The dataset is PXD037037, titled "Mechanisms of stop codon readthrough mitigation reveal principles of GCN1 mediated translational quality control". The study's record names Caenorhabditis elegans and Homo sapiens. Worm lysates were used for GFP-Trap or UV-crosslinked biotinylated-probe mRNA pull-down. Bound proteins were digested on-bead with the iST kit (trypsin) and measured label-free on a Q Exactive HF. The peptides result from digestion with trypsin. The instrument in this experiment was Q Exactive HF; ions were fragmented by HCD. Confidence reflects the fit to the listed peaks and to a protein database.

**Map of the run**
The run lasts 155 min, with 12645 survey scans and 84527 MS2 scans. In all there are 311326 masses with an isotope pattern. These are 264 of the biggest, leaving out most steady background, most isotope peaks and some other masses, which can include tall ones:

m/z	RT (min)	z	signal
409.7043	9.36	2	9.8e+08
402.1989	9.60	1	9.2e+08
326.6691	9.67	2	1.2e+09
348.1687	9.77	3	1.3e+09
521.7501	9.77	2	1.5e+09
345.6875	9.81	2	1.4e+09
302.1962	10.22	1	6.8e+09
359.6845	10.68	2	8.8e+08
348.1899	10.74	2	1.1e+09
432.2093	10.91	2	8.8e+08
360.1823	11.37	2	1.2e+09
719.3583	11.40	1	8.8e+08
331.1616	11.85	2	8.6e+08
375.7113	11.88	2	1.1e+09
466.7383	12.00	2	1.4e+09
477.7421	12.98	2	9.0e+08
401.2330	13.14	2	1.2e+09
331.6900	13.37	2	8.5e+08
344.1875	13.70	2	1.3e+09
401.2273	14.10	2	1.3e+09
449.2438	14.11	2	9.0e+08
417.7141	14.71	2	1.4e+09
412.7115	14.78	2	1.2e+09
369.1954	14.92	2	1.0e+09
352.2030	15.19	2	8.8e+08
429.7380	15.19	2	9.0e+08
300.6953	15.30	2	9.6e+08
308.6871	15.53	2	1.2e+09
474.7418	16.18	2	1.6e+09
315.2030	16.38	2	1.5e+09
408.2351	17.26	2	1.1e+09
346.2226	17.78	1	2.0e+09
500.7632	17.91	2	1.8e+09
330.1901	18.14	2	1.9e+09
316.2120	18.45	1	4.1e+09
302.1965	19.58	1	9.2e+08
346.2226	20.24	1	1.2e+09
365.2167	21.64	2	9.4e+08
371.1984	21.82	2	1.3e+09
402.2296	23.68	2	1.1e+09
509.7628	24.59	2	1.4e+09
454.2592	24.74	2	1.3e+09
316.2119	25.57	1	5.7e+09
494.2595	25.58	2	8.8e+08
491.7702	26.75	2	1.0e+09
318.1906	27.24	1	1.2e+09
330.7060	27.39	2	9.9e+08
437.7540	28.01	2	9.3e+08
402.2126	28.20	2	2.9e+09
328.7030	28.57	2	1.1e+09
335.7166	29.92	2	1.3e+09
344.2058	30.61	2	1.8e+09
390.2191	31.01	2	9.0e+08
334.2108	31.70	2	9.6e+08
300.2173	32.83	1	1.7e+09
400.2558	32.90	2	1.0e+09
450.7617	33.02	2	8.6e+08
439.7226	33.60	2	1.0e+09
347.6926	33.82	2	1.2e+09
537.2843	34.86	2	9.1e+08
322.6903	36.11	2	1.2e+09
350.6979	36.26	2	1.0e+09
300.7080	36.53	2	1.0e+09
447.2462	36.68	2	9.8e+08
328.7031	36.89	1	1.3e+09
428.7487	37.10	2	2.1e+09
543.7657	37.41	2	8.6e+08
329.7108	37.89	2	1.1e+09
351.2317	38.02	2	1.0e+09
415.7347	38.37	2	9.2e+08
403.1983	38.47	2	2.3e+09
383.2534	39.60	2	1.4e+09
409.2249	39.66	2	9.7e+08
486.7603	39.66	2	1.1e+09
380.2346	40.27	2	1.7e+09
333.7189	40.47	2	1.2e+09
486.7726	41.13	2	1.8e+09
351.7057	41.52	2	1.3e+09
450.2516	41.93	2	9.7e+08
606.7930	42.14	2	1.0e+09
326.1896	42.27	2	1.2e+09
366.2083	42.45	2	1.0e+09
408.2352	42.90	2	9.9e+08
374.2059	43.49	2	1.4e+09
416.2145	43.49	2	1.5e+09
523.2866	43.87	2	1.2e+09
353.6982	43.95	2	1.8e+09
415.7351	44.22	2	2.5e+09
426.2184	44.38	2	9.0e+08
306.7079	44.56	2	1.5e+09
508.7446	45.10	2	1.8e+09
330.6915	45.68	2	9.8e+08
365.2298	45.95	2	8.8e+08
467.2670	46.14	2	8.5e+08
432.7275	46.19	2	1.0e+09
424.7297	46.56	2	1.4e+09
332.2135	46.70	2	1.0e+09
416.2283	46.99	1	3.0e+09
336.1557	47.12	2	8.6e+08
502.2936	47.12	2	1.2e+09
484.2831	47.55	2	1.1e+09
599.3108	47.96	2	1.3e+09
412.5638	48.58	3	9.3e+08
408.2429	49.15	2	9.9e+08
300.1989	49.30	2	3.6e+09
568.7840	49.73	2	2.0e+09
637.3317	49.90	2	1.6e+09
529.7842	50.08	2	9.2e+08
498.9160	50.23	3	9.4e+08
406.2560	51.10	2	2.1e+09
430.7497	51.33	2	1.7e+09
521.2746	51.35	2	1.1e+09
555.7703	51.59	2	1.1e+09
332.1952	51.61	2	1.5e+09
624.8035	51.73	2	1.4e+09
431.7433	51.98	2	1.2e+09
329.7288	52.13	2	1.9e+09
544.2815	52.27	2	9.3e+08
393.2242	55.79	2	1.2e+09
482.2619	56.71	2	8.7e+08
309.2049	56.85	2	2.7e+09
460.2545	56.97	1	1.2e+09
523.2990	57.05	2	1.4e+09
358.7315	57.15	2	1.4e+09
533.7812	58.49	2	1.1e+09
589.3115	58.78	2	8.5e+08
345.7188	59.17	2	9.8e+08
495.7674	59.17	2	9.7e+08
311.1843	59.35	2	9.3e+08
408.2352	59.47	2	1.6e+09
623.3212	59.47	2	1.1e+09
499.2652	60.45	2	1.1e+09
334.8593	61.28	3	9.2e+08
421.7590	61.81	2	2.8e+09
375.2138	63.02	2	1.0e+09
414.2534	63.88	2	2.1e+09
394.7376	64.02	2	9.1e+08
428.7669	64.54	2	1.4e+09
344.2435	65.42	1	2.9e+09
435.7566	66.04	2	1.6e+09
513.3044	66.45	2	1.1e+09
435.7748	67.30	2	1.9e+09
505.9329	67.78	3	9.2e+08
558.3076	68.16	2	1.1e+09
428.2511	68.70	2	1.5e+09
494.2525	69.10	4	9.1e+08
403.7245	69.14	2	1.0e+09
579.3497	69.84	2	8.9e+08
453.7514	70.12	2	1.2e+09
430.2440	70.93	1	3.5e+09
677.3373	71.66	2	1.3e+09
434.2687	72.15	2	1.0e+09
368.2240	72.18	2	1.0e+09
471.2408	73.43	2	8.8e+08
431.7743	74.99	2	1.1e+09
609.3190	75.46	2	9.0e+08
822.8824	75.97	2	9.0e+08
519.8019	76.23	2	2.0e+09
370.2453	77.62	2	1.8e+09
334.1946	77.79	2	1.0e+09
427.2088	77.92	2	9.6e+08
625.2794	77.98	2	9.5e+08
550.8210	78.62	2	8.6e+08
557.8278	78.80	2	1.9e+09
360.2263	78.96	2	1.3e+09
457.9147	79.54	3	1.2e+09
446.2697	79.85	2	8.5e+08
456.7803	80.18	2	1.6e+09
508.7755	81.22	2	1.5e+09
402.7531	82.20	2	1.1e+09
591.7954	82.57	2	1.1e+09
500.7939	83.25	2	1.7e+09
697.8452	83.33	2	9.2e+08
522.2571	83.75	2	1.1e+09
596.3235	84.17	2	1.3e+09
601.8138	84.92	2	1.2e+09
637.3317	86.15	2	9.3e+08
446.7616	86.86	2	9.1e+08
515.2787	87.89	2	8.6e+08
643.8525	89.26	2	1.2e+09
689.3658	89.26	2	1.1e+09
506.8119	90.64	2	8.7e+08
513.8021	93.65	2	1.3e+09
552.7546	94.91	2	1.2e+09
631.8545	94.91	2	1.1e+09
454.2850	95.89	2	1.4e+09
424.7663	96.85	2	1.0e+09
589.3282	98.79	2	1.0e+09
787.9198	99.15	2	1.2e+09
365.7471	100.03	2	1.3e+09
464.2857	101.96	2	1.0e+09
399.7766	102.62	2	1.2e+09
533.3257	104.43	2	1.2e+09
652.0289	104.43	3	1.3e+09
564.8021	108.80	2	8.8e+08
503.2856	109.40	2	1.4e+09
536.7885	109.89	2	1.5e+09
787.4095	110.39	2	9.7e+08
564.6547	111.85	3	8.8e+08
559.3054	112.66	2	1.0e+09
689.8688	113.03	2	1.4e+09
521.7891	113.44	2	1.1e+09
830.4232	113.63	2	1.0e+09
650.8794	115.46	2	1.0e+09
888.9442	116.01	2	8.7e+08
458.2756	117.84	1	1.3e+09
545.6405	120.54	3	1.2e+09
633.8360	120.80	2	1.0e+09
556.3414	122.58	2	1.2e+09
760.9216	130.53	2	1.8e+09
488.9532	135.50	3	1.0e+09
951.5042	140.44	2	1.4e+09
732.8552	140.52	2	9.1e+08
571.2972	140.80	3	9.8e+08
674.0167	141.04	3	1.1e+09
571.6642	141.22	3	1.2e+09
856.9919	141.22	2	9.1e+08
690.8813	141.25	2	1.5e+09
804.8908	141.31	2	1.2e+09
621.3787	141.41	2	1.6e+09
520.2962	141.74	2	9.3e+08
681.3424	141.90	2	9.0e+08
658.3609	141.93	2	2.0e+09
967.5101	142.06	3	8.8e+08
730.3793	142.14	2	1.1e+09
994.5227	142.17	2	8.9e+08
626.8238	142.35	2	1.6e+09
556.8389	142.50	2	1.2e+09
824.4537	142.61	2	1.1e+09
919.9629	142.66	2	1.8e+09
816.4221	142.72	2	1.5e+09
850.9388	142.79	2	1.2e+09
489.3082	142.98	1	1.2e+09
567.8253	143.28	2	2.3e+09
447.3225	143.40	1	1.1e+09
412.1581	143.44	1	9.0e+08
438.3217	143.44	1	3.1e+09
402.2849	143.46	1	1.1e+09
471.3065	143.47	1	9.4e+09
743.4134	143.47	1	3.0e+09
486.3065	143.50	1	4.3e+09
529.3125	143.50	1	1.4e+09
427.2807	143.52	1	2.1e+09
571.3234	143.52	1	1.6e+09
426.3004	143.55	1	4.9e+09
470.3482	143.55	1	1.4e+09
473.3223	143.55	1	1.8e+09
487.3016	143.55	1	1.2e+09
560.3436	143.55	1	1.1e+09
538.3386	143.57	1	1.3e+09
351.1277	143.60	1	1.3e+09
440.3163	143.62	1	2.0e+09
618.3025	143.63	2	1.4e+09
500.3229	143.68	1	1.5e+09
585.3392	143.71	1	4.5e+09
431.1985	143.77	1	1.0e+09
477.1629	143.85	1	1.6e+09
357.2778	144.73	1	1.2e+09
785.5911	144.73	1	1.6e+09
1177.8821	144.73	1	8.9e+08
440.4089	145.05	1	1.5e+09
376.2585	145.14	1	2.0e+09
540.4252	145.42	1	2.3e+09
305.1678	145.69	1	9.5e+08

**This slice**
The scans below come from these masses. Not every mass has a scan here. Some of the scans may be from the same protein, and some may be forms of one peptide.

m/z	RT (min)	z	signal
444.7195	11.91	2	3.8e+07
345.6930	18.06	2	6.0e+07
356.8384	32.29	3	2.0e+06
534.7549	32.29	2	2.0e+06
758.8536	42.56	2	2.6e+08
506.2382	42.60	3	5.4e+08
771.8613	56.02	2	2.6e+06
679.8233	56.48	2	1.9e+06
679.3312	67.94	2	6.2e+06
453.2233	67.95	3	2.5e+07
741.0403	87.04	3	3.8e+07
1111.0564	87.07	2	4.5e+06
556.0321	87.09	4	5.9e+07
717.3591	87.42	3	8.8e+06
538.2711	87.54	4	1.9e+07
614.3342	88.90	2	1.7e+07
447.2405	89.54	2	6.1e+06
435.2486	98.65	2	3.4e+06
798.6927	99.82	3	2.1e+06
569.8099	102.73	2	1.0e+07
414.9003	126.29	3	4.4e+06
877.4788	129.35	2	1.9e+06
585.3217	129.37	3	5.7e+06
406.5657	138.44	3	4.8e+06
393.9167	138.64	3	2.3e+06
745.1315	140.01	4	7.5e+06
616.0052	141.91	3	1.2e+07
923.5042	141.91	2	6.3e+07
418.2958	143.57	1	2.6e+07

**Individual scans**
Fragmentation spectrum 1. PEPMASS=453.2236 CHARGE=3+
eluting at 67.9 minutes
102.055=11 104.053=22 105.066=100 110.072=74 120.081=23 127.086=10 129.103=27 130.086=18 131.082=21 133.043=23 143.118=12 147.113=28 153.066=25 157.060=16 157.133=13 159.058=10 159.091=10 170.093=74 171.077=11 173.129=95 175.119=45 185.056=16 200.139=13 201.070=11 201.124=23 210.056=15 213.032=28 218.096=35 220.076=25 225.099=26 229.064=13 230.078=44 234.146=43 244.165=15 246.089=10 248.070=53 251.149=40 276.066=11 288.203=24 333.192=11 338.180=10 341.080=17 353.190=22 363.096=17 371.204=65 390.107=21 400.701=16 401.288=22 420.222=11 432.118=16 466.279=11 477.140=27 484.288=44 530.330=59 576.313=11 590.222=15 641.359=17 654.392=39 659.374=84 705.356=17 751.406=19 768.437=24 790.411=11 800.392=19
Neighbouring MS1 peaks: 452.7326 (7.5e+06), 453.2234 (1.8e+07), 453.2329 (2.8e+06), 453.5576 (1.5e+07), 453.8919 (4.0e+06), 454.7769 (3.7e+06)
Hits:
  SC(cam)DNLNGLLHSK: 99%
Fragment matches: immonium H = 110.072, y3 = 371.204, b2 = 248.070, y4 = 484.288, y2 = 234.146, y6 = 654.392, y1 = 147.113, b4 = 477.140, y1-H2O = 129.103, a2 = 220.076, y7 = 768.437, immonium C(cam) = 133.043, y3-H2O = 353.190, int(C(cam)DN) = 390.107, y7-NH3 = 751.406, y1-NH3 = 130.086, b3 = 363.096, b5 = 590.222, y4-H2O = 466.279, int(LHS) = 338.180

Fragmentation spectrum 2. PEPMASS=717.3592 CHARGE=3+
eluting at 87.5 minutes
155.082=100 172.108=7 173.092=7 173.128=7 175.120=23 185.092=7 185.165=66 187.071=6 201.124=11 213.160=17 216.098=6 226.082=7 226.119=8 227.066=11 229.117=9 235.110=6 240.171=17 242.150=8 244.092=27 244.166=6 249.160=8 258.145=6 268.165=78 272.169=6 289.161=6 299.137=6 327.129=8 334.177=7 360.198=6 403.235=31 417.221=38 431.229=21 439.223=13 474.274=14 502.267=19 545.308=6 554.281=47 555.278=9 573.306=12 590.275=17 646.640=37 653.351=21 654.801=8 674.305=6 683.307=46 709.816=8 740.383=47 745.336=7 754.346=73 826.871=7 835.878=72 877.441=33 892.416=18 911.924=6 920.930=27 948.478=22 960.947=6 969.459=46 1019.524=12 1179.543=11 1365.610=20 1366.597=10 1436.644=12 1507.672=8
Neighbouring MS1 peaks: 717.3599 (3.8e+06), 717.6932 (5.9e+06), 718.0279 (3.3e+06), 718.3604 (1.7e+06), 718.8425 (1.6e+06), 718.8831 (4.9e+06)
Hits:
  VIPGLYAAGEC(cam)AAHSVHGANR: 99%
Fragment matches: int(PG) = 155.082, int(IPG) = 268.165, y15++ = 754.346, y16++ = 835.878, a2 = 185.165, y5 = 554.281, y7 = 740.383, y19++ = 969.459, y13++ = 683.307, y4 = 417.221, y19+++ = 646.640, y8 = 877.441, y18++ = 920.930, y1 = 175.120, y9 = 948.478, y6 = 653.351, int(PGLY) = 431.229, y13 = 1365.610, int(PGLYA) = 502.267, y17++ = 892.416, b2 = 213.160, y11++ = 590.275, y8++ = 439.223, y14 = 1436.644, y10 = 1019.524, int(PGLYAA) = 573.306, y11 = 1179.543, y12++ = 654.801, y14-H2O++ = 709.816, y15 = 1507.672, int(GLY) = 334.177, y15-H2O++ = 745.336, y16-H2O++ = 826.871, int(GE) = 187.071, y2 = 289.161, y13-H2O++ = 674.305, int(YA) = 235.110, y19-NH3++ = 960.947, y3 = 360.198, y18-H2O++ = 911.924

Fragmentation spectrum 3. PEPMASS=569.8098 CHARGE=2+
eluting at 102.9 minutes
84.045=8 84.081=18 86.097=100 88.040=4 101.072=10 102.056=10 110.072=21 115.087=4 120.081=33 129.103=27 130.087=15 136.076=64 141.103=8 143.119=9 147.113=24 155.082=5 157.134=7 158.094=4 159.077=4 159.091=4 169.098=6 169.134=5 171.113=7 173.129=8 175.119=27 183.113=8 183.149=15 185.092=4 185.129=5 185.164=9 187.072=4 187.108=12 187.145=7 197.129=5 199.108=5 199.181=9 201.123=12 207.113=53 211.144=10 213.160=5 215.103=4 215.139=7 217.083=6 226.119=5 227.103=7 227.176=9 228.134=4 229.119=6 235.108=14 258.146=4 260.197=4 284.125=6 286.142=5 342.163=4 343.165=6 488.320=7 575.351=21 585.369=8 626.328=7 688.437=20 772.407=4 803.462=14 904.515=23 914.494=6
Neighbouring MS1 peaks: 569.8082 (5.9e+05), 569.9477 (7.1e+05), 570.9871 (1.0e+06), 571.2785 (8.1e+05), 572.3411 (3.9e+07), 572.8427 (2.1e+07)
Hits:
  AYTDLSTVLR: 99%
Fragment matches: immonium L/I = 86.097, immonium Y = 136.076, a2 = 207.113, y1 = 175.119, y8 = 904.515, y5 = 575.351, y6 = 688.437, b2 = 235.108, y7 = 803.462, int(LS) = 201.123, int(VL-CO) = 185.164, int(LS-CO) = 173.129, int(LS-H2O) = 183.113, y4 = 488.320, int(DL) = 229.119, int(TD) = 217.083, int(VL) = 213.160, y1-NH3 = 158.094, immonium D = 88.040

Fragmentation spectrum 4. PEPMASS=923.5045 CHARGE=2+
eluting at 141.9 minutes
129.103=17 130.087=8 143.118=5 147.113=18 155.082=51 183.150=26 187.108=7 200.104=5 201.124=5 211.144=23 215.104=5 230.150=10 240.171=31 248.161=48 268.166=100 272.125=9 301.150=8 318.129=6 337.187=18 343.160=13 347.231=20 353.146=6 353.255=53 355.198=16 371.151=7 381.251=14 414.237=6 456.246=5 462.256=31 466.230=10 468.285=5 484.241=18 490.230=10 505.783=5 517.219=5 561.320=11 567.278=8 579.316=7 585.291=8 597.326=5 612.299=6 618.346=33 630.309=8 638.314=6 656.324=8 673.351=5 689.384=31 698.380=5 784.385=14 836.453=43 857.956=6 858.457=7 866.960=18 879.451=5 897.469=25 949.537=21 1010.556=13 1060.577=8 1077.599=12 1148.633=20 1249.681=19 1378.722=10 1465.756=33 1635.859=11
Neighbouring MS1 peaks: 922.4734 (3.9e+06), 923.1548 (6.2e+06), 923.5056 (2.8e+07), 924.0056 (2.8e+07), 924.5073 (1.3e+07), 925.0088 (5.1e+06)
Hits:
  LPGISETAQIFAGVDVTK: 99%
Fragment matches: b3 = 268.166, a4 = 353.255, int(PG) = 155.082, y2 = 248.161, y8 = 836.453, y14 = 1465.756, y6 = 618.346, y4 = 462.256, y7 = 689.384, a3 = 240.171, a2 = 183.150, b9 = 897.469, b2 = 211.144, y9 = 949.537, y11 = 1148.633, y3 = 347.231, y12 = 1249.681, y1 = 147.113, int(PGISE) = 484.241, y17++ = 866.960, y1-H2O = 129.103, int(PGIS) = 355.198, b4 = 381.251, int(AGVD) = 343.160, b10 = 1010.556, y10 = 1077.599, y16 = 1635.859, y5 = 561.320, y2-H2O = 230.150, y13 = 1378.722, int(GVD) = 272.125, int(TAQ) = 301.150, y1-NH3 = 130.087, y10-NH3 = 1060.577, int(PGISET) = 585.291, b6-H2O = 579.316, int(VD-CO) = 187.108, y17-H2O++ M+1 = 858.457, int(TAQI) = 414.237, y17-H2O++ = 857.956, int(SET) = 318.129, b9-H2O = 879.451, b5 = 468.285, int(IS) = 201.124, int(VD) = 215.104, b7 = 698.380, b6 = 597.326, int(AQ) = 200.104

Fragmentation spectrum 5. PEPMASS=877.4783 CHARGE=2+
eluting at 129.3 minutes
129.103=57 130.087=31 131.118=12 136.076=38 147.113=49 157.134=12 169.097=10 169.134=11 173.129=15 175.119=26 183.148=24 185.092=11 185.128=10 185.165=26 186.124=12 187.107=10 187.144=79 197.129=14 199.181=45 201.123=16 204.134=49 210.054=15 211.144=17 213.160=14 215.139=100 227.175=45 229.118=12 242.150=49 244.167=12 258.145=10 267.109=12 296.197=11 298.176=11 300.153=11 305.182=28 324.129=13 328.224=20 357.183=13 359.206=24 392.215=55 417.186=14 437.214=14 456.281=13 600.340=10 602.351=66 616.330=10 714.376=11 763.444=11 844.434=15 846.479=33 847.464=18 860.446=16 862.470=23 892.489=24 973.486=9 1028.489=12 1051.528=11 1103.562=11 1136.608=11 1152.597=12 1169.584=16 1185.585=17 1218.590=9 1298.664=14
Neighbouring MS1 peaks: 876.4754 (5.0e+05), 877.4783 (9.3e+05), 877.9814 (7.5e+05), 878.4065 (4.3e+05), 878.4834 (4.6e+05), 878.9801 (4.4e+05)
Hits:
  TLIQLGHEP(ox)FPLSTGK: 70%
Fragment matches: b2 = 215.139, a2 = 187.144, y6 = 602.351, y1-H2O = 129.103, y4 = 392.215, y2 = 204.134, y1 = 147.113, int(IQ) = 242.150, int(LI-CO) = 199.181, int(LI) = 227.175, y1-NH3 = 130.087, y3 = 305.182, b8 = 892.489, int(PL-CO) = 183.148, y8 = 862.470, b3 = 328.224, int(PL) = 211.144, y11 = 1185.585, int(LS) = 201.123, int(LS-CO) = 173.129, b2-H2O = 197.129, int(LGHE) = 437.214, y12 = 1298.664, b4 = 456.281, int(GHE) = 324.129, int(HE) = 267.109, y2-H2O = 186.124, b10 = 1152.597, int(PLS) = 298.176, b7 = 763.444, b11-H2O++ = 616.330, y2-NH3 = 187.107, y9-H2O = 973.486

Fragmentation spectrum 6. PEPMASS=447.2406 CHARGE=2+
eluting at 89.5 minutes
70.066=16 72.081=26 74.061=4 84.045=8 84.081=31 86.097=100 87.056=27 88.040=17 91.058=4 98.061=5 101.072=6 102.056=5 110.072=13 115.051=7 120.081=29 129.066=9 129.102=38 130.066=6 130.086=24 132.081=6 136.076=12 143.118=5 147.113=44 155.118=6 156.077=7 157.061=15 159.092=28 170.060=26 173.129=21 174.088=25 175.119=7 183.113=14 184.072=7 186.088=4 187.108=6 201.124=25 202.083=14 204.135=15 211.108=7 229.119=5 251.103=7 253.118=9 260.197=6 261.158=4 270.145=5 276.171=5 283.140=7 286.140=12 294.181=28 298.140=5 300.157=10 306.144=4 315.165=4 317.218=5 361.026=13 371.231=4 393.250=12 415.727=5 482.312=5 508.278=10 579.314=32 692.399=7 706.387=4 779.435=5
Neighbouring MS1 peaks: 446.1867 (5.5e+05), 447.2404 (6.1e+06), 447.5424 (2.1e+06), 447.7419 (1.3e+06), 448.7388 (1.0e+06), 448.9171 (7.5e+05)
Hits:
  NSLADVFK: 99%
Fragment matches: immonium L/I = 86.097, y1 = 147.113, y1-H2O = 129.102, y5 = 579.314, immonium K-NH3 = 84.081, immonium F = 120.081, y2 = 294.181, a1 = 87.056, immonium V = 72.081, int(SL) = 201.124, a2 = 174.088, y1-NH3 = 130.086, int(SL-CO) = 173.129, immonium D = 88.040, b2 = 202.083, int(SL-H2O) = 183.113, y3 = 393.250, int(ADV) = 286.140, int(LAD) = 300.157, y4 = 508.278, b2-H2O = 184.072, y6 = 692.399, y7 = 779.435, y2-H2O = 276.171, b3-NH3 = 298.140, b3 = 315.165

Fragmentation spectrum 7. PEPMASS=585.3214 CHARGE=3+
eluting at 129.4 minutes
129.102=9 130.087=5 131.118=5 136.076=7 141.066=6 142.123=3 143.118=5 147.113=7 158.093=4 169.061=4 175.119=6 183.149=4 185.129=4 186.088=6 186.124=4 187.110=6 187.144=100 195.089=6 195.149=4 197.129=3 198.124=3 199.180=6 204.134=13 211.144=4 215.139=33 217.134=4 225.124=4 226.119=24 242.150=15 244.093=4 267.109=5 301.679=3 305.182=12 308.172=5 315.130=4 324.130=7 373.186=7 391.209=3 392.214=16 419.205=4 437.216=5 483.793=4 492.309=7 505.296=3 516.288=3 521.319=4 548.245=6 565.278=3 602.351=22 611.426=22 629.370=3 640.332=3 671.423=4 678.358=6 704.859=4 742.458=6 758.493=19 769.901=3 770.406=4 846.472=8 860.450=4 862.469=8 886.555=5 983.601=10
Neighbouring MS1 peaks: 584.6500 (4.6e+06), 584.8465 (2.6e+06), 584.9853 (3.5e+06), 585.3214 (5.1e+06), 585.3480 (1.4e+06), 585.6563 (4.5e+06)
Hits:
  TLIQLGHEP(ox)FPLSTGK: 45%
  TLIQLGH(ox)EPFPLSTGK: 25%
The fragments leave the site open.
Fragment matches (best match): a2 = 187.144, b2 = 215.139, y6 = 602.351, y4 = 392.214, int(IQ) = 242.150, y2 = 204.134, y3 = 305.182, y1-H2O = 129.102, y8 = 862.469, y1 = 147.113, int(GHE) = 324.130, int(GH) = 195.089, y2-NH3 = 187.110, int(HE) = 267.109, int(LGHE) = 437.216, y1-NH3 = 130.087, int(LGH) = 308.172, y2-H2O = 186.124, int(PL) = 211.144, y13-H2O++ = 704.859, int(PL-CO) = 183.149, y14++ = 770.406, y6++ = 301.679, b2-H2O = 197.129, y5 = 505.296

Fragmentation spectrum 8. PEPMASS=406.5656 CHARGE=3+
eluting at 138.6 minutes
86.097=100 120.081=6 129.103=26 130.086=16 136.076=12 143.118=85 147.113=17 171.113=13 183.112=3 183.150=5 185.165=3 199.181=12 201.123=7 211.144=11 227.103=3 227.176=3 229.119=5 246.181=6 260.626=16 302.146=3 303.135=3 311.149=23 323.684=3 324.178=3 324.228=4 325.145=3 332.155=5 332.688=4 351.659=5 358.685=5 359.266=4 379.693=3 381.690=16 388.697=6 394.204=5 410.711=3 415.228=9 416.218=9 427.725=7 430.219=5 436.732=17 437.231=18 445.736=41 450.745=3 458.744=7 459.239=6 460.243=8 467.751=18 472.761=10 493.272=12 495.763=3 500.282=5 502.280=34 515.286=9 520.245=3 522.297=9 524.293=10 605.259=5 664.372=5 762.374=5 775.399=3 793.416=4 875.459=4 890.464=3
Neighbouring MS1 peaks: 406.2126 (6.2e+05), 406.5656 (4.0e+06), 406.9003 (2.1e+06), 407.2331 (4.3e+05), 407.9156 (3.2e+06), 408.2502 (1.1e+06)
Hits:
  GLLPETPLIVK with a calcium ion in place of two protons (+37.947 Da) (unlocalised): 90%
Fragment matches: immonium L/I = 86.097, a2 = 143.118, y1-H2O = 129.103, y8++ = 467.751, y1 = 147.113, y1-NH3 = 130.086, b2 = 171.113, int(LL-CO) = 199.181, int(LP) = 211.144, y9++ = 524.293, y9-H2O++ = 515.286, y8-H2O++ = 458.744, y8-NH3++ = 459.239, y2 = 246.181, int(LP-CO) = 183.150, int(LLP) = 324.228, y3 = 359.266, y7-NH3++ = 410.711, int(LL) = 227.176

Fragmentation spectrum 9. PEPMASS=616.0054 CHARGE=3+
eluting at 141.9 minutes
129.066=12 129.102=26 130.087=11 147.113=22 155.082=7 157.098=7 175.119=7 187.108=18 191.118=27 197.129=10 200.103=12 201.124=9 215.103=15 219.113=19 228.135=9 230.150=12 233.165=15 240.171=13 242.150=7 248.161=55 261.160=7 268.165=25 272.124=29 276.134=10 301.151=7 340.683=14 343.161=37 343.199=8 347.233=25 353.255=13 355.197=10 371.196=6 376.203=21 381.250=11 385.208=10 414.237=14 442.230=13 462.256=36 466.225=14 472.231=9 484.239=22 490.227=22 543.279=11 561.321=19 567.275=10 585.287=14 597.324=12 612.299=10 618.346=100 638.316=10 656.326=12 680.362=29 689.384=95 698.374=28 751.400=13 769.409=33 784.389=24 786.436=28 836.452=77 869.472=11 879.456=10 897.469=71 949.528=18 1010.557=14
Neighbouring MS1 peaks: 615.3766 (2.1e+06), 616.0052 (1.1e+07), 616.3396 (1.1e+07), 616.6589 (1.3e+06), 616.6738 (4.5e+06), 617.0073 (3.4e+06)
The same neutral mass as scan 4, in a different charge state and at about the same time. The peaks in common include scan 4's y2, y3, y4, y5, y6, y7, y8 and y9.
Hits:
  LPGISETAQIFAGVDVTK: 98%
Fragment matches: y6 = 618.346, y7 = 689.384, y8 = 836.452, b9 = 897.469, y2 = 248.161, int(AGVD) = 343.161, y4 = 462.256, b8 = 769.409, b7-H2O = 680.362, int(GVD) = 272.124, b7 = 698.374, int(FA-CO) = 191.118, y1-H2O = 129.102, b3 = 268.165, y3 = 347.233, y1 = 147.113, int(PGISE) = 484.239, int(FA) = 219.113, y5 = 561.321, y9 = 949.528, int(VD-CO) = 187.108, int(IF-CO) = 233.165, int(VD) = 215.103, int(TAQI) = 414.237, int(PGISET) = 585.287, b10 = 1010.557, b8-H2O = 751.400, a4 = 353.255, a3 = 240.171, int(AG) = 129.066, b6 = 597.324, int(AQ) = 200.103, y2-H2O = 230.150, y1-NH3 = 130.087, b4 = 381.250, a9 = 869.472, b9-H2O = 879.456, int(FAG) = 276.134, int(PGIS) = 355.197, int(IS) = 201.124, int(AGV) = 228.135, int(PG) = 155.082, int(QI) = 242.150, int(IF) = 261.160, int(GV) = 157.098, int(TAQ) = 301.151

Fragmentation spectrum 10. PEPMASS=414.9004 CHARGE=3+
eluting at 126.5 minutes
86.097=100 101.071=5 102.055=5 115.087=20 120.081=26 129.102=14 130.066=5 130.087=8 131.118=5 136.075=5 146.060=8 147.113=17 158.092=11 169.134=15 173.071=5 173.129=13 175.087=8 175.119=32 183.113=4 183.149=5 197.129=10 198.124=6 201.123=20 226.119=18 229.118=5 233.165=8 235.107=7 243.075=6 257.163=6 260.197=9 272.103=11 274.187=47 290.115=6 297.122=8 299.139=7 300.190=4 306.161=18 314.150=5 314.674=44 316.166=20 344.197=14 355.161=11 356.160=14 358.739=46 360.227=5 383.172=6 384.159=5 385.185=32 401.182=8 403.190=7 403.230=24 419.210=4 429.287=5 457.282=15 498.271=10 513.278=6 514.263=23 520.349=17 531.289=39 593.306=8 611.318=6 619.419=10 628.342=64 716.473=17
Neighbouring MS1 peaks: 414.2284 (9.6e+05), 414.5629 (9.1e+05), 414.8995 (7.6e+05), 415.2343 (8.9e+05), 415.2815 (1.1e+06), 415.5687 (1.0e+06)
Hits:
  LW(ox)SLVPQEVR: 75%
Fragment matches: immonium L/I = 86.097, y5 = 628.342, y2 = 274.187, y5++ = 314.674, y4 = 531.289, y1 = 175.119, b3-H2O = 385.185, y3 = 403.230, y4-NH3 = 514.263, int(SL) = 201.123, b2 = 316.166, y5-NH3++ = 306.161, int(PQ) = 226.119, int(VP-CO) = 169.134, int(SL-CO) = 173.129, y1-NH3 = 158.092, int(PQE) = 355.161, int(W(ox)S-H2O) = 272.103, int(VP) = 197.129, b4-H2O = 498.271, int(PQ-CO) = 198.124, y4-H2O = 513.278, int(W(ox)S) = 290.115, y2-NH3 = 257.163, y5-NH3 = 611.318, immonium E = 102.055, immonium Q = 101.071, int(EV) = 229.118, int(SLV) = 300.190, int(SL-H2O) = 183.113

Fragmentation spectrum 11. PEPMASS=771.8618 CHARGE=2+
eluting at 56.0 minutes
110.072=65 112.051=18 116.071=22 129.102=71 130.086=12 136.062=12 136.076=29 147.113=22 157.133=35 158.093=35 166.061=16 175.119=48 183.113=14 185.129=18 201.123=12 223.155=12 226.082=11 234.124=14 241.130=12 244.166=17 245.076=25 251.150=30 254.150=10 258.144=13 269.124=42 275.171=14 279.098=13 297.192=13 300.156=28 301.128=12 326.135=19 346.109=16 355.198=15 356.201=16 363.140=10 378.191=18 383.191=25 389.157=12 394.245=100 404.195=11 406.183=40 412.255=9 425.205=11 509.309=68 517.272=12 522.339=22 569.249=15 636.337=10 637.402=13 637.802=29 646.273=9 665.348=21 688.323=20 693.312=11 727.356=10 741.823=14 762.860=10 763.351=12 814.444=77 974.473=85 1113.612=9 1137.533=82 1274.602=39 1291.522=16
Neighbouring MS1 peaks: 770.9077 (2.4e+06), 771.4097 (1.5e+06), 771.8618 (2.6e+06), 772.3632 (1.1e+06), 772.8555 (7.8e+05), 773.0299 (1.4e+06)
Hits:
  (+26)-NQHYC(cam)PTVNVER: 85%
Fragment matches: y8 = 974.473, y9 = 1137.533, y7 = 814.444, immonium H = 110.072, y1 = 175.119, b2 = 269.124, b3 = 406.183, y10 = 1274.602, y1-NH3 = 158.093, immonium Y = 136.076, y10++ = 637.802, a3 = 378.191, b4 = 569.249, int(TV-H2O) = 183.113, b3-NH3 = 389.157, y4 = 517.272, parent-NH3++ = 763.351, int(HY) = 301.128, int(TV) = 201.123, a2 = 241.130, y11-NH3++ = 693.312, parent-H2O++ = 762.860

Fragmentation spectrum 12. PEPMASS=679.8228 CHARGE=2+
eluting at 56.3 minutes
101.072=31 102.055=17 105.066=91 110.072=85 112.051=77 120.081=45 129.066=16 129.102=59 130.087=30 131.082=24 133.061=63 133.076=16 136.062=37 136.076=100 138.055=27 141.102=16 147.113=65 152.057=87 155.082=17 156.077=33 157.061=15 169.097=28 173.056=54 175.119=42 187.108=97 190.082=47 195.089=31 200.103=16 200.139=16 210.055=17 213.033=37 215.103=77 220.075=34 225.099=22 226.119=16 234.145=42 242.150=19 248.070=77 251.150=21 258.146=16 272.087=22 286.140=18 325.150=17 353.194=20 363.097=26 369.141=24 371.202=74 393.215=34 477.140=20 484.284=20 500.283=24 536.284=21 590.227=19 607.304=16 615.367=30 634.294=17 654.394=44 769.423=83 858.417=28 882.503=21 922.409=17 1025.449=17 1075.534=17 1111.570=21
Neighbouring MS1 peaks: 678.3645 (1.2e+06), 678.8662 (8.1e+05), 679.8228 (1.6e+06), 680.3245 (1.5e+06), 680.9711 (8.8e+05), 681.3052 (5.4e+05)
Compared with scan 1, the neutral mass is about 0.98 Da heavier. Recurring here: that scan's b3, b4, b5, y1, y2, y3, y4 and y6. Shifted by that mass: scan 1's y7 to 769.423.
Hits:
  SC(cam)DNLN(deam)GLLHSK: 99%
Fragment matches: immonium H = 110.072, y7 = 769.423, b2 = 248.070, y3 = 371.202, y1 = 147.113, y1-H2O = 129.102, y6 = 654.394, y2 = 234.145, a2 = 220.075, y1-NH3 = 130.087, b3 = 363.097, y8 = 882.503, y10 = 1111.570, y3-H2O = 353.194, b4 = 477.140, y4 = 484.284, b5 = 590.227, int(LN(deam)G) = 286.140

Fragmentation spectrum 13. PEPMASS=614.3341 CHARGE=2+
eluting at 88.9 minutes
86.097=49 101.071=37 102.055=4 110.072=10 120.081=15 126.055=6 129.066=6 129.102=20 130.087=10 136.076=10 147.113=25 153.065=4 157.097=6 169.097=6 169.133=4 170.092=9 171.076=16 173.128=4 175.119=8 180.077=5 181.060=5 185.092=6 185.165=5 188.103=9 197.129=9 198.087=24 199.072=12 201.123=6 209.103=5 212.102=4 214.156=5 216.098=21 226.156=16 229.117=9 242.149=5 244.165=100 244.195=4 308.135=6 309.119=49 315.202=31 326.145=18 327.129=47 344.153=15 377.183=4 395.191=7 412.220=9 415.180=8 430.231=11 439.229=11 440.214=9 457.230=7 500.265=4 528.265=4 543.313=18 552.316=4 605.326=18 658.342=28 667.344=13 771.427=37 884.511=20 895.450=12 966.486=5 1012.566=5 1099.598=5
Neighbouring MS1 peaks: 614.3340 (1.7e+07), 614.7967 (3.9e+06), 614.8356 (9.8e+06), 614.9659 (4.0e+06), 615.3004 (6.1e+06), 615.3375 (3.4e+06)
Hits:
  QSQILDLDAPK: 99%
Fragment matches: y2 = 244.165, immonium L/I = 86.097, b3-NH3 = 327.129, a1 = 101.071, y7 = 771.427, y3 = 315.202, y6 = 658.342, y1 = 147.113, b2-H2O = 198.087, b2 = 216.098, y1-H2O = 129.102, y8 = 884.511, b3-H2O = 326.145, y5 = 543.313, parent-H2O++ = 605.326, y2-H2O = 226.156, b3 = 344.153, b6-H2O = 667.344, b8-H2O = 895.450, b2-NH3 = 199.072, b4-H2O = 439.229, y4 = 430.231, y1-NH3 = 130.087, a2 = 188.103, int(LD) = 229.117, y4-H2O = 412.220, b4-NH3 = 440.214, int(DLDA) = 415.180, int(LDLD) = 457.230, int(AP) = 169.097, int(LD-CO) = 201.123, b9-H2O = 966.486, y9 = 1012.566, int(QI-CO) = 214.156, int(QI) = 242.149, y10 = 1099.598, b5-H2O = 552.316

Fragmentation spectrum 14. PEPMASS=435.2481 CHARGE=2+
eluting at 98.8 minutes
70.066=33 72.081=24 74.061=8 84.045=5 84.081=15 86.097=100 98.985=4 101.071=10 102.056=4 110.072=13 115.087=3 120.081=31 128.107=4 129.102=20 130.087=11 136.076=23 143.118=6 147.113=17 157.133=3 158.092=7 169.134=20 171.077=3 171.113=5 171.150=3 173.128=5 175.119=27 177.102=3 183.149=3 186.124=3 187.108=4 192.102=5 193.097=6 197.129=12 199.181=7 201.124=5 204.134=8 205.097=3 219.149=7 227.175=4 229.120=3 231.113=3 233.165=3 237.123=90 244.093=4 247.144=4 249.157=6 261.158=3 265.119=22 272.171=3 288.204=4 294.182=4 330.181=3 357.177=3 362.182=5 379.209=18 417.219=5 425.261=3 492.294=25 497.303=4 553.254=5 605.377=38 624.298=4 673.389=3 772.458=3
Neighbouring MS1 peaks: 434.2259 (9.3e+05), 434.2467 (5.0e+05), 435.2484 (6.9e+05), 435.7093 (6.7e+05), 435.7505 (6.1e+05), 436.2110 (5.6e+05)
Hits:
  TYLIGFR: 95%
Fragment matches: immonium L/I = 86.097, a2 = 237.123, y5 = 605.377, immonium F = 120.081, y1 = 175.119, y4 = 492.294, immonium Y = 136.076, b2 = 265.119, y3 = 379.209, a1 = 74.061, int(LI-CO) = 199.181, y1-NH3 = 158.092, int(IG-CO) = 143.118, y3-NH3 = 362.182, int(IG) = 171.113, int(LI) = 227.175, int(GF) = 205.097, int(GF-CO) = 177.102

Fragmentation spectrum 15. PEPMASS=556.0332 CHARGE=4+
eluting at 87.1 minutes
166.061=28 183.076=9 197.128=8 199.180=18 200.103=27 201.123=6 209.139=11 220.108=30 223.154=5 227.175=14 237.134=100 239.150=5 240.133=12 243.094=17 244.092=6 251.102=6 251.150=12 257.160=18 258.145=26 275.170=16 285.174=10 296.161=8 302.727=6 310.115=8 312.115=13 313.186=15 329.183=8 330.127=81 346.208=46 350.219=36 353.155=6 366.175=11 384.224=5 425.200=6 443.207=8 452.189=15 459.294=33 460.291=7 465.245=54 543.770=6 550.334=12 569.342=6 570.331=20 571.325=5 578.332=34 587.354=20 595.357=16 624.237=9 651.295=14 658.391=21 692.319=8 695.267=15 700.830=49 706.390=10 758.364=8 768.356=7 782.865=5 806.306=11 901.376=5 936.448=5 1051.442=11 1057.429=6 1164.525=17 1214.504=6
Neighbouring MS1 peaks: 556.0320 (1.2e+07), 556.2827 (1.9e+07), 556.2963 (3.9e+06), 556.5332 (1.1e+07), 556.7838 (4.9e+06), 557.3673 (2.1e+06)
Hits:
  VHLDIQAGDHAQDYAQIAQK: 99%
Fragment matches: b2 = 237.134, b4 = 465.245, b13++ = 700.830, y3 = 346.208, b3 = 350.219, b5 = 578.332, y4 = 459.294, int(QA) = 200.103, y2-NH3 = 258.145, y6 = 658.391, y5-NH3 = 570.331, y5 = 587.354, y2-H2O = 257.160, y2 = 275.170, int(DHAQ) = 452.189, int(IQA) = 313.186, int(HL) = 251.150, a5 = 550.334, int(HLD) = 366.175, a2 = 209.139, b6 = 706.390, b13-NH3++ = 692.319, y14++ = 758.364, y3-NH3 = 329.183, int(GDH) = 310.115, int(QD) = 244.092, b10++ = 543.770, int(HL-CO) = 223.154, y17++ = 936.448, int(AQIA) = 384.224

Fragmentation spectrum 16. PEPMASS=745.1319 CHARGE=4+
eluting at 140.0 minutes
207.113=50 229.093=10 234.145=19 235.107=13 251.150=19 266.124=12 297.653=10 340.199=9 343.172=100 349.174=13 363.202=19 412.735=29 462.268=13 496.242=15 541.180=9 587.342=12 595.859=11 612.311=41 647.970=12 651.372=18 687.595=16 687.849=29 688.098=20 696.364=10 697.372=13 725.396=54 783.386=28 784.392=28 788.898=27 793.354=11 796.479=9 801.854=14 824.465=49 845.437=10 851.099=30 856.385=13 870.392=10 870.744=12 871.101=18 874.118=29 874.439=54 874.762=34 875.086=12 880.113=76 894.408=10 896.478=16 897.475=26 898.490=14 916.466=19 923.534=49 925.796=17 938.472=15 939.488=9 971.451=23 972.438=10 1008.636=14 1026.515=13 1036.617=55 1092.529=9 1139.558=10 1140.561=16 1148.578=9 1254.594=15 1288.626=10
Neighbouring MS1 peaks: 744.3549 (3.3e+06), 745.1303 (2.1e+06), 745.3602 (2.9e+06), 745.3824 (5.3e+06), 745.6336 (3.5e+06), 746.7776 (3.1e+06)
Hits:
  RADPTALVVLHQC(cam)DLGEYLRNESHLA: 99%
Fragment matches: b3 = 343.172, b23+++ = 880.113, b10 = 1036.617, b7 = 725.396, b8 = 824.465, b9 = 923.534, b6 = 612.311, b22+++ = 851.099, b8++ = 412.735, b14++ = 788.898, y16++ = 971.451, b7++ = 363.202, int(LH) = 251.150, b12++ = 651.372, b24+++ = 925.796, b17++ = 938.472, b9++ = 462.268, b11++ = 587.342, y16+++ = 647.970, int(HQ) = 266.124, y15-NH3++ = 894.408, b15++ = 845.437, b6-H2O++ = 297.653, y11 = 1288.626, y3 = 340.199, int(HQC(cam)D) = 541.180

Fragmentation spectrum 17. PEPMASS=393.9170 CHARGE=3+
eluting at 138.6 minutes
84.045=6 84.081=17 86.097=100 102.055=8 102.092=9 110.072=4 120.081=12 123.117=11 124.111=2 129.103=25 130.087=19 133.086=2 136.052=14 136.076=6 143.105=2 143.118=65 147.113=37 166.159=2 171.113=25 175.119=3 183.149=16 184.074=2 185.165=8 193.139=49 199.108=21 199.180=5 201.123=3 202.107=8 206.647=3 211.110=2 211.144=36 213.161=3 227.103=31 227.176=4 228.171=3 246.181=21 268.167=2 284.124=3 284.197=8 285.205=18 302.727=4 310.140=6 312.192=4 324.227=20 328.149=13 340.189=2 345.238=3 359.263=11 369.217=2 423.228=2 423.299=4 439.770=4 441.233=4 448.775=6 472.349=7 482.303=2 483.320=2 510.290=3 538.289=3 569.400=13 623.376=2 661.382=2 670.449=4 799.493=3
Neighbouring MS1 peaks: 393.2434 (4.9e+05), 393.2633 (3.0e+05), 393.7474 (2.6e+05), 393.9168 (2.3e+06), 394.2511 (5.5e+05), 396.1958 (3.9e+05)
Against scan 8, this peptide measures about 37.95 Da lighter. Shared peaks include scan 8's b2, y1, y2 and y3. Moved by the same mass, divided by the ion's charge: scan 8's y8++ to 448.775.
Hits:
  GLLPETPLIVK: 99%
Fragment matches: immonium L/I = 86.097, a2 = 143.118, y1 = 147.113, int(LP) = 211.144, int(PE) = 227.103, y1-H2O = 129.103, b2 = 171.113, y2 = 246.181, int(TP) = 199.108, int(LLP) = 324.227, y1-NH3 = 130.087, y5++ = 285.205, immonium K-NH3 = 84.081, int(LP-CO) = 183.149, y5 = 569.400, int(PET) = 328.149, y3 = 359.263, immonium E = 102.055, b3 = 284.197, int(IV-CO) = 185.165, y4 = 472.349, int(PET-H2O) = 310.140, y8++ = 448.775, immonium E-H2O = 84.045, int(LL-CO) = 199.180, y8-H2O++ = 439.770, int(LL) = 227.176, y6 = 670.449, int(TPL) = 312.192, int(LPET) = 441.233, int(PLIV) = 423.299, int(PETPL) = 538.289, y2-H2O = 228.171, int(IV) = 213.161, b5 = 510.290, y7 = 799.493, int(LPE) = 340.189

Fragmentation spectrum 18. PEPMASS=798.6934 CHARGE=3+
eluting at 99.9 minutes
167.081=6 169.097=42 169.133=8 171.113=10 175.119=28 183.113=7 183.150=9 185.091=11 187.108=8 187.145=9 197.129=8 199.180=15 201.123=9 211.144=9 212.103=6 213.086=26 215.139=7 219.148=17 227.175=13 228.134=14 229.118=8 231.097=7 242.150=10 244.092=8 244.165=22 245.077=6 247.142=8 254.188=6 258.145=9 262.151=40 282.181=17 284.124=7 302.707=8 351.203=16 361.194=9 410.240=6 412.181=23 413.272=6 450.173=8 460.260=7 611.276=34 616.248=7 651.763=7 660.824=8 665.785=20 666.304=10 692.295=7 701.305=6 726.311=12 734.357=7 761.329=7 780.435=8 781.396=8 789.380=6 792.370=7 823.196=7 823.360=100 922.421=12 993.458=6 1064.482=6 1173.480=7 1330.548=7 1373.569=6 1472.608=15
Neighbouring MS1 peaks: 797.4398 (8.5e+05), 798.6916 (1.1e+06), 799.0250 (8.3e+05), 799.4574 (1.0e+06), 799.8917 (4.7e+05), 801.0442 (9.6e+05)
Hits:
  VFEM(ox)THPEVEDAAVPDSFDSR: 99%
Fragment matches: y7 = 823.360, y2 = 262.151, y5 = 611.276, y1 = 175.119, int(PD) = 213.086, y7++ = 412.181, b11++ = 665.785, a2 = 219.148, b13 = 1472.608, y8 = 922.421, y6 = 726.311, int(PD-CO) = 185.091, int(AAV) = 242.150, int(AV) = 171.113, int(EV-CO) = 201.123, int(VP) = 197.129, b2 = 247.142, int(VP-CO) = 169.133, int(EV) = 229.118, b6 = 761.329, b11 = 1330.548, b12-H2O++ = 692.295, int(ED) = 245.077, y9 = 993.458, y10 = 1064.482, b12++ = 701.305

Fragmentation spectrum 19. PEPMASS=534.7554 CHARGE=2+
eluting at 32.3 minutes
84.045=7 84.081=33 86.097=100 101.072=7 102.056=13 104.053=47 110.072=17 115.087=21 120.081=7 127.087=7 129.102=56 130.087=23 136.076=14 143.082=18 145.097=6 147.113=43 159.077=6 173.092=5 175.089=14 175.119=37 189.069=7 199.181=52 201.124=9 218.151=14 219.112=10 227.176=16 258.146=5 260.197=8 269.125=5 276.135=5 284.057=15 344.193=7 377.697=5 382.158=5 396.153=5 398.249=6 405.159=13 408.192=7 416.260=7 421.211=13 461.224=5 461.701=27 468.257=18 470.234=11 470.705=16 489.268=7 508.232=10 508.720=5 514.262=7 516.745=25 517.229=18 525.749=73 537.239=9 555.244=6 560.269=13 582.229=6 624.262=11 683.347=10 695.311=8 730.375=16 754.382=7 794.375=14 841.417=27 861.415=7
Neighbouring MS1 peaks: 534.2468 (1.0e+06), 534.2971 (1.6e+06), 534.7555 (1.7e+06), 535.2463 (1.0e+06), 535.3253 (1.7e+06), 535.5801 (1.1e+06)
Hits:
  AAMGLSEGGM(ox)K via the M+1 peak: 90%
Fragment matches: immonium L/I = 86.097, y1-H2O = 129.102, immonium M = 104.053, y1 = 147.113, immonium K-NH3 = 84.081, y1-NH3 = 130.087, a2 = 115.087, b2 = 143.082, y8-CH4SO = 730.375, y8 = 794.375, y6-CH4SO = 560.269, immonium E = 102.056, y6 = 624.262, y5 = 537.239, y4-CH4SO = 344.193, y4 = 408.192, immonium E-H2O = 84.045, y9-CH4SO = 861.415, y5++ = 269.125, int(GLS) = 258.146

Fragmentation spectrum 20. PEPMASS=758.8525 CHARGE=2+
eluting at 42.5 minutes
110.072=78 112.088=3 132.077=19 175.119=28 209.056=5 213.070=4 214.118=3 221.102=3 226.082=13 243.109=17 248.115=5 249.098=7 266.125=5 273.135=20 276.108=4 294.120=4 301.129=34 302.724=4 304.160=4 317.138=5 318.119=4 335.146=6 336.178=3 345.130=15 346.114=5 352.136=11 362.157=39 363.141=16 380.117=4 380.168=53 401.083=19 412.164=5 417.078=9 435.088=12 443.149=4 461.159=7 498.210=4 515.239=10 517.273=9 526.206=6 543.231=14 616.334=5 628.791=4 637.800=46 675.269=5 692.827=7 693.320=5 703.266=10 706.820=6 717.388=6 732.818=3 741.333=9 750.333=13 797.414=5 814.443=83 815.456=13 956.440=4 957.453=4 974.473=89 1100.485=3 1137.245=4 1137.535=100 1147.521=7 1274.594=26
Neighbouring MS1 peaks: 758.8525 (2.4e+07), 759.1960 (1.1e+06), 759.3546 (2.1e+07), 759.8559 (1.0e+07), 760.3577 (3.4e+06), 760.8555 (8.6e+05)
Compared with scan 11, the neutral mass is about 26.02 Da lighter. The peaks in common include scan 11's y1, y4, y7, y8, y9, y10 and y10++. Shifted by that mass: scan 11's b2 to 243.109, b3 to 380.168, b4 to 543.231.
Hits:
  NQHYC(cam)PTVNVER: 99%
Fragment matches: y9 = 1137.535, y8 = 974.473, y7 = 814.443, immonium H = 110.072, b3 = 380.168, y10++ = 637.800, b3-H2O = 362.157, int(HY) = 301.129, y1 = 175.119, y10 = 1274.594, int(HY-CO) = 273.135, b2 = 243.109, b3-NH3 = 363.141, b4 = 543.231, b2-NH3 = 226.082, parent-NH3++ = 750.333, b5 = 703.266, a4 = 515.239, y4 = 517.273, int(HYC(cam)) = 461.159, y11-H2O++ = 692.827, y6 = 717.388, b4-NH3 = 526.206, y11-NH3++ = 693.320, int(QH) = 266.125, a5 = 675.269, y7-NH3 = 797.414, y8-NH3 = 957.453, y2 = 304.160, y10-H2O++ = 628.791, immonium R-NH3 = 112.088, int(VN) = 214.118

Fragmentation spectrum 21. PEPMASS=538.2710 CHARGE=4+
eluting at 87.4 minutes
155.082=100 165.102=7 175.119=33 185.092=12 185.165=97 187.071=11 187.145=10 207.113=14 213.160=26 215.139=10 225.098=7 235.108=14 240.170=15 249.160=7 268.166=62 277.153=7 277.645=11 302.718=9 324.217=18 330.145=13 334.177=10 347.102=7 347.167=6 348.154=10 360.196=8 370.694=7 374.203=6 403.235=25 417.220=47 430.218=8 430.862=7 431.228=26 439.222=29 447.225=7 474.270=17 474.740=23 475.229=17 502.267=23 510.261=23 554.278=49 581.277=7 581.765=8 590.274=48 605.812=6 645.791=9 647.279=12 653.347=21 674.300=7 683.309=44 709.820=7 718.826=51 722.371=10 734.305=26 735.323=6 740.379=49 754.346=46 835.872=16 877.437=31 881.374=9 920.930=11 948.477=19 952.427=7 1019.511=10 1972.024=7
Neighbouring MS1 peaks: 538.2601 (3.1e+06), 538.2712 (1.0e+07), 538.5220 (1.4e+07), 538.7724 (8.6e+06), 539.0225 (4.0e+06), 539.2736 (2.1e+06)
The same neutral mass as scan 2, in a different charge state and at about the same time. Shared peaks include scan 2's y8++, y9, y10, y11++, y13++, y15++, y16++ and y18++.
Hits:
  VIPGLYAAGEC(cam)AAHSVHGANR: 99%
Fragment matches: int(PG) = 155.082, a2 = 185.165, int(IPG) = 268.166, y14++ = 718.826, y5 = 554.278, y7 = 740.379, y11++ = 590.274, y4 = 417.220, y15++ = 754.346, y13++ = 683.309, y1 = 175.119, y8 = 877.437, y8++ = 439.222, b2 = 213.160, int(PGLY) = 431.228, y10++ = 510.261, y9++ = 474.740, int(PGLYA) = 502.267, y6 = 653.347, y9 = 948.477, y16++ = 835.872, int(YA) = 235.108, int(YA-CO) = 207.113, y5++ = 277.645, y18++ = 920.930, int(GE) = 187.071, y10 = 1019.511, int(GLY) = 334.177, y7-H2O = 722.371, y12-H2O++ = 645.791, y3 = 360.196, y11-NH3++ = 581.765, y8-H2O++ = 430.218, int(LY-CO) = 249.160, int(LY) = 277.153, y11-H2O++ = 581.277, int(HS) = 225.098, int(GEC(cam)) = 347.102, y13-H2O++ = 674.300, y7++ = 370.694, y14-H2O++ = 709.820

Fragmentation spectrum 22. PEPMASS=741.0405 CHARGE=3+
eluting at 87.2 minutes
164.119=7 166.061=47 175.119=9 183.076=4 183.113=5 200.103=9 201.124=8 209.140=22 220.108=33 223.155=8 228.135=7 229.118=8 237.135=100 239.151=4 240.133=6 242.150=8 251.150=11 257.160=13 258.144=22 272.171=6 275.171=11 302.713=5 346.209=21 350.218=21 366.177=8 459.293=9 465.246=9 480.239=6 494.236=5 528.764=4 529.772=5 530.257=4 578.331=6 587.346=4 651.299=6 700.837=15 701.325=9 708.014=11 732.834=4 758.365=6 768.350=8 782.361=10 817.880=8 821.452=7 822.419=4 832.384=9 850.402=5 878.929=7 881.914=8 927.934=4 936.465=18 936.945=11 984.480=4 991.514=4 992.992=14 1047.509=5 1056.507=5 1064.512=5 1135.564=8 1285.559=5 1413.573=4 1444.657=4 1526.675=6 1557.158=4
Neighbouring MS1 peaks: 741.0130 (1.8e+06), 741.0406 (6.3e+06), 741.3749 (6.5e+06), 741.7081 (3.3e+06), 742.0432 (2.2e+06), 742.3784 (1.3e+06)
The same neutral mass as scan 15, in a different charge state and at about the same time. Recurring here: that scan's b4, b5, b13++, y2, y3, y4, y5 and y14++.
Hits:
  VHLDIQAGDHAQDYAQIAQK: 99%
Fragment matches: b2 = 237.135, y2-NH3 = 258.144, a2 = 209.140, b3 = 350.218, y3 = 346.209, b13++ = 700.837, y18++ = 992.992, y2-H2O = 257.160, y19+++ = 708.014, int(HL) = 251.150, y2 = 275.171, b14++ = 782.361, int(QA) = 200.103, b4 = 465.246, y4 = 459.293, int(HL-CO) = 223.155, b15++ = 817.880, int(LD) = 229.118, int(HLD) = 366.177, b16++ = 881.914, y10 = 1135.564, int(LD-CO) = 201.124, int(IQ) = 242.150, y16++ = 878.929, y7 = 821.452, y14++ = 758.365, b5 = 578.331, y9-NH3 = 1047.509, y17-NH3++ = 927.934, y5 = 587.346, y18-NH3++ = 984.480

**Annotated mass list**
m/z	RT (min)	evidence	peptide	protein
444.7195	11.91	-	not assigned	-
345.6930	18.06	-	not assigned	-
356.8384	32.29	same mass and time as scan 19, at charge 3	AAMGLSEGGM(ox)K via the M+1 peak	sdha-2
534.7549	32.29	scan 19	AAMGLSEGGM(ox)K via the M+1 peak	sdha-2
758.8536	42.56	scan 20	NQHYC(cam)PTVNVER	rpl-27a
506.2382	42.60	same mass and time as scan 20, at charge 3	NQHYC(cam)PTVNVER	rpl-27a
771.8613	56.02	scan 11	(+26)-NQHYC(cam)PTVNVER	rpl-27a
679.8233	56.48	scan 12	SC(cam)DNLN(deam)GLLHSK	sdha-2
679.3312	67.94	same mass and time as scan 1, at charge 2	SC(cam)DNLNGLLHSK	sdha-2
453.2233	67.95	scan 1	SC(cam)DNLNGLLHSK	sdha-2
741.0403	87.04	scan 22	VHLDIQAGDHAQDYAQIAQK	tmed-4
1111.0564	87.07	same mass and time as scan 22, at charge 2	VHLDIQAGDHAQDYAQIAQK	tmed-4
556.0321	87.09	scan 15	VHLDIQAGDHAQDYAQIAQK	tmed-4
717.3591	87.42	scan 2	VIPGLYAAGEC(cam)AAHSVHGANR	sdha-2
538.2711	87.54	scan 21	VIPGLYAAGEC(cam)AAHSVHGANR	sdha-2
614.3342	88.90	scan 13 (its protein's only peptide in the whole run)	QSQILDLDAPK	sft-1 (rests on one peptide)
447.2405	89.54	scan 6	NSLADVFK	ugt-21
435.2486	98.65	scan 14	TYLIGFR	nol-6
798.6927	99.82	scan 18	VFEM(ox)THPEVEDAAVPDSFDSR	cpr-9
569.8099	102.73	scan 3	AYTDLSTVLR	nol-6
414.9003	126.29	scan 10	LW(ox)SLVPQEVR (uncertain)	rpl-27a, if the peptide is right
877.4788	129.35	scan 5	TLIQLGHEP(ox)FPLSTGK (uncertain)	mtch-1, if the peptide is right
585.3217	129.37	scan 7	TLIQLGHEP(ox)FPLSTGK (only a guess)	mtch-1, if the peptide is right
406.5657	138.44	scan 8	GLLPETPLIVK + a calcium ion in place of two protons (+37.947 Da) (site open)	rpl-27a
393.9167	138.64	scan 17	GLLPETPLIVK	rpl-27a
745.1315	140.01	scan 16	RADPTALVVLHQC(cam)DLGEYLRNESHLA	C43E11.9
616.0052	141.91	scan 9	LPGISETAQIFAGVDVTK	sdha-2
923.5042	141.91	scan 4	LPGISETAQIFAGVDVTK	sdha-2
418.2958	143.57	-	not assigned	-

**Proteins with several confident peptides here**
- Scans 1, 2, 4, 9, 12, 19 and 21: 4 peptides of Succinate dehydrogenase [ubiquinone] flavoprotein subunit, mitochondrial (sdha-2, O44954). These scans cover residues 50-60, 354-371, 406-426 and 467-478 of its 640 residues.
- Scans 3 and 14: 2 peptides of Nucleolar protein 6 (nol-6, Q95XY4). These scans cover residues 452-458 and 562-571 of its 1035 residues.
- Scans 8, 11, 17 and 20: 2 peptides of Large ribosomal subunit protein uL15 (rpl-27a, Q9BKU5). These scans cover residues 66-77 and 112-122 of its 145 residues. Scan 10 may belong here too.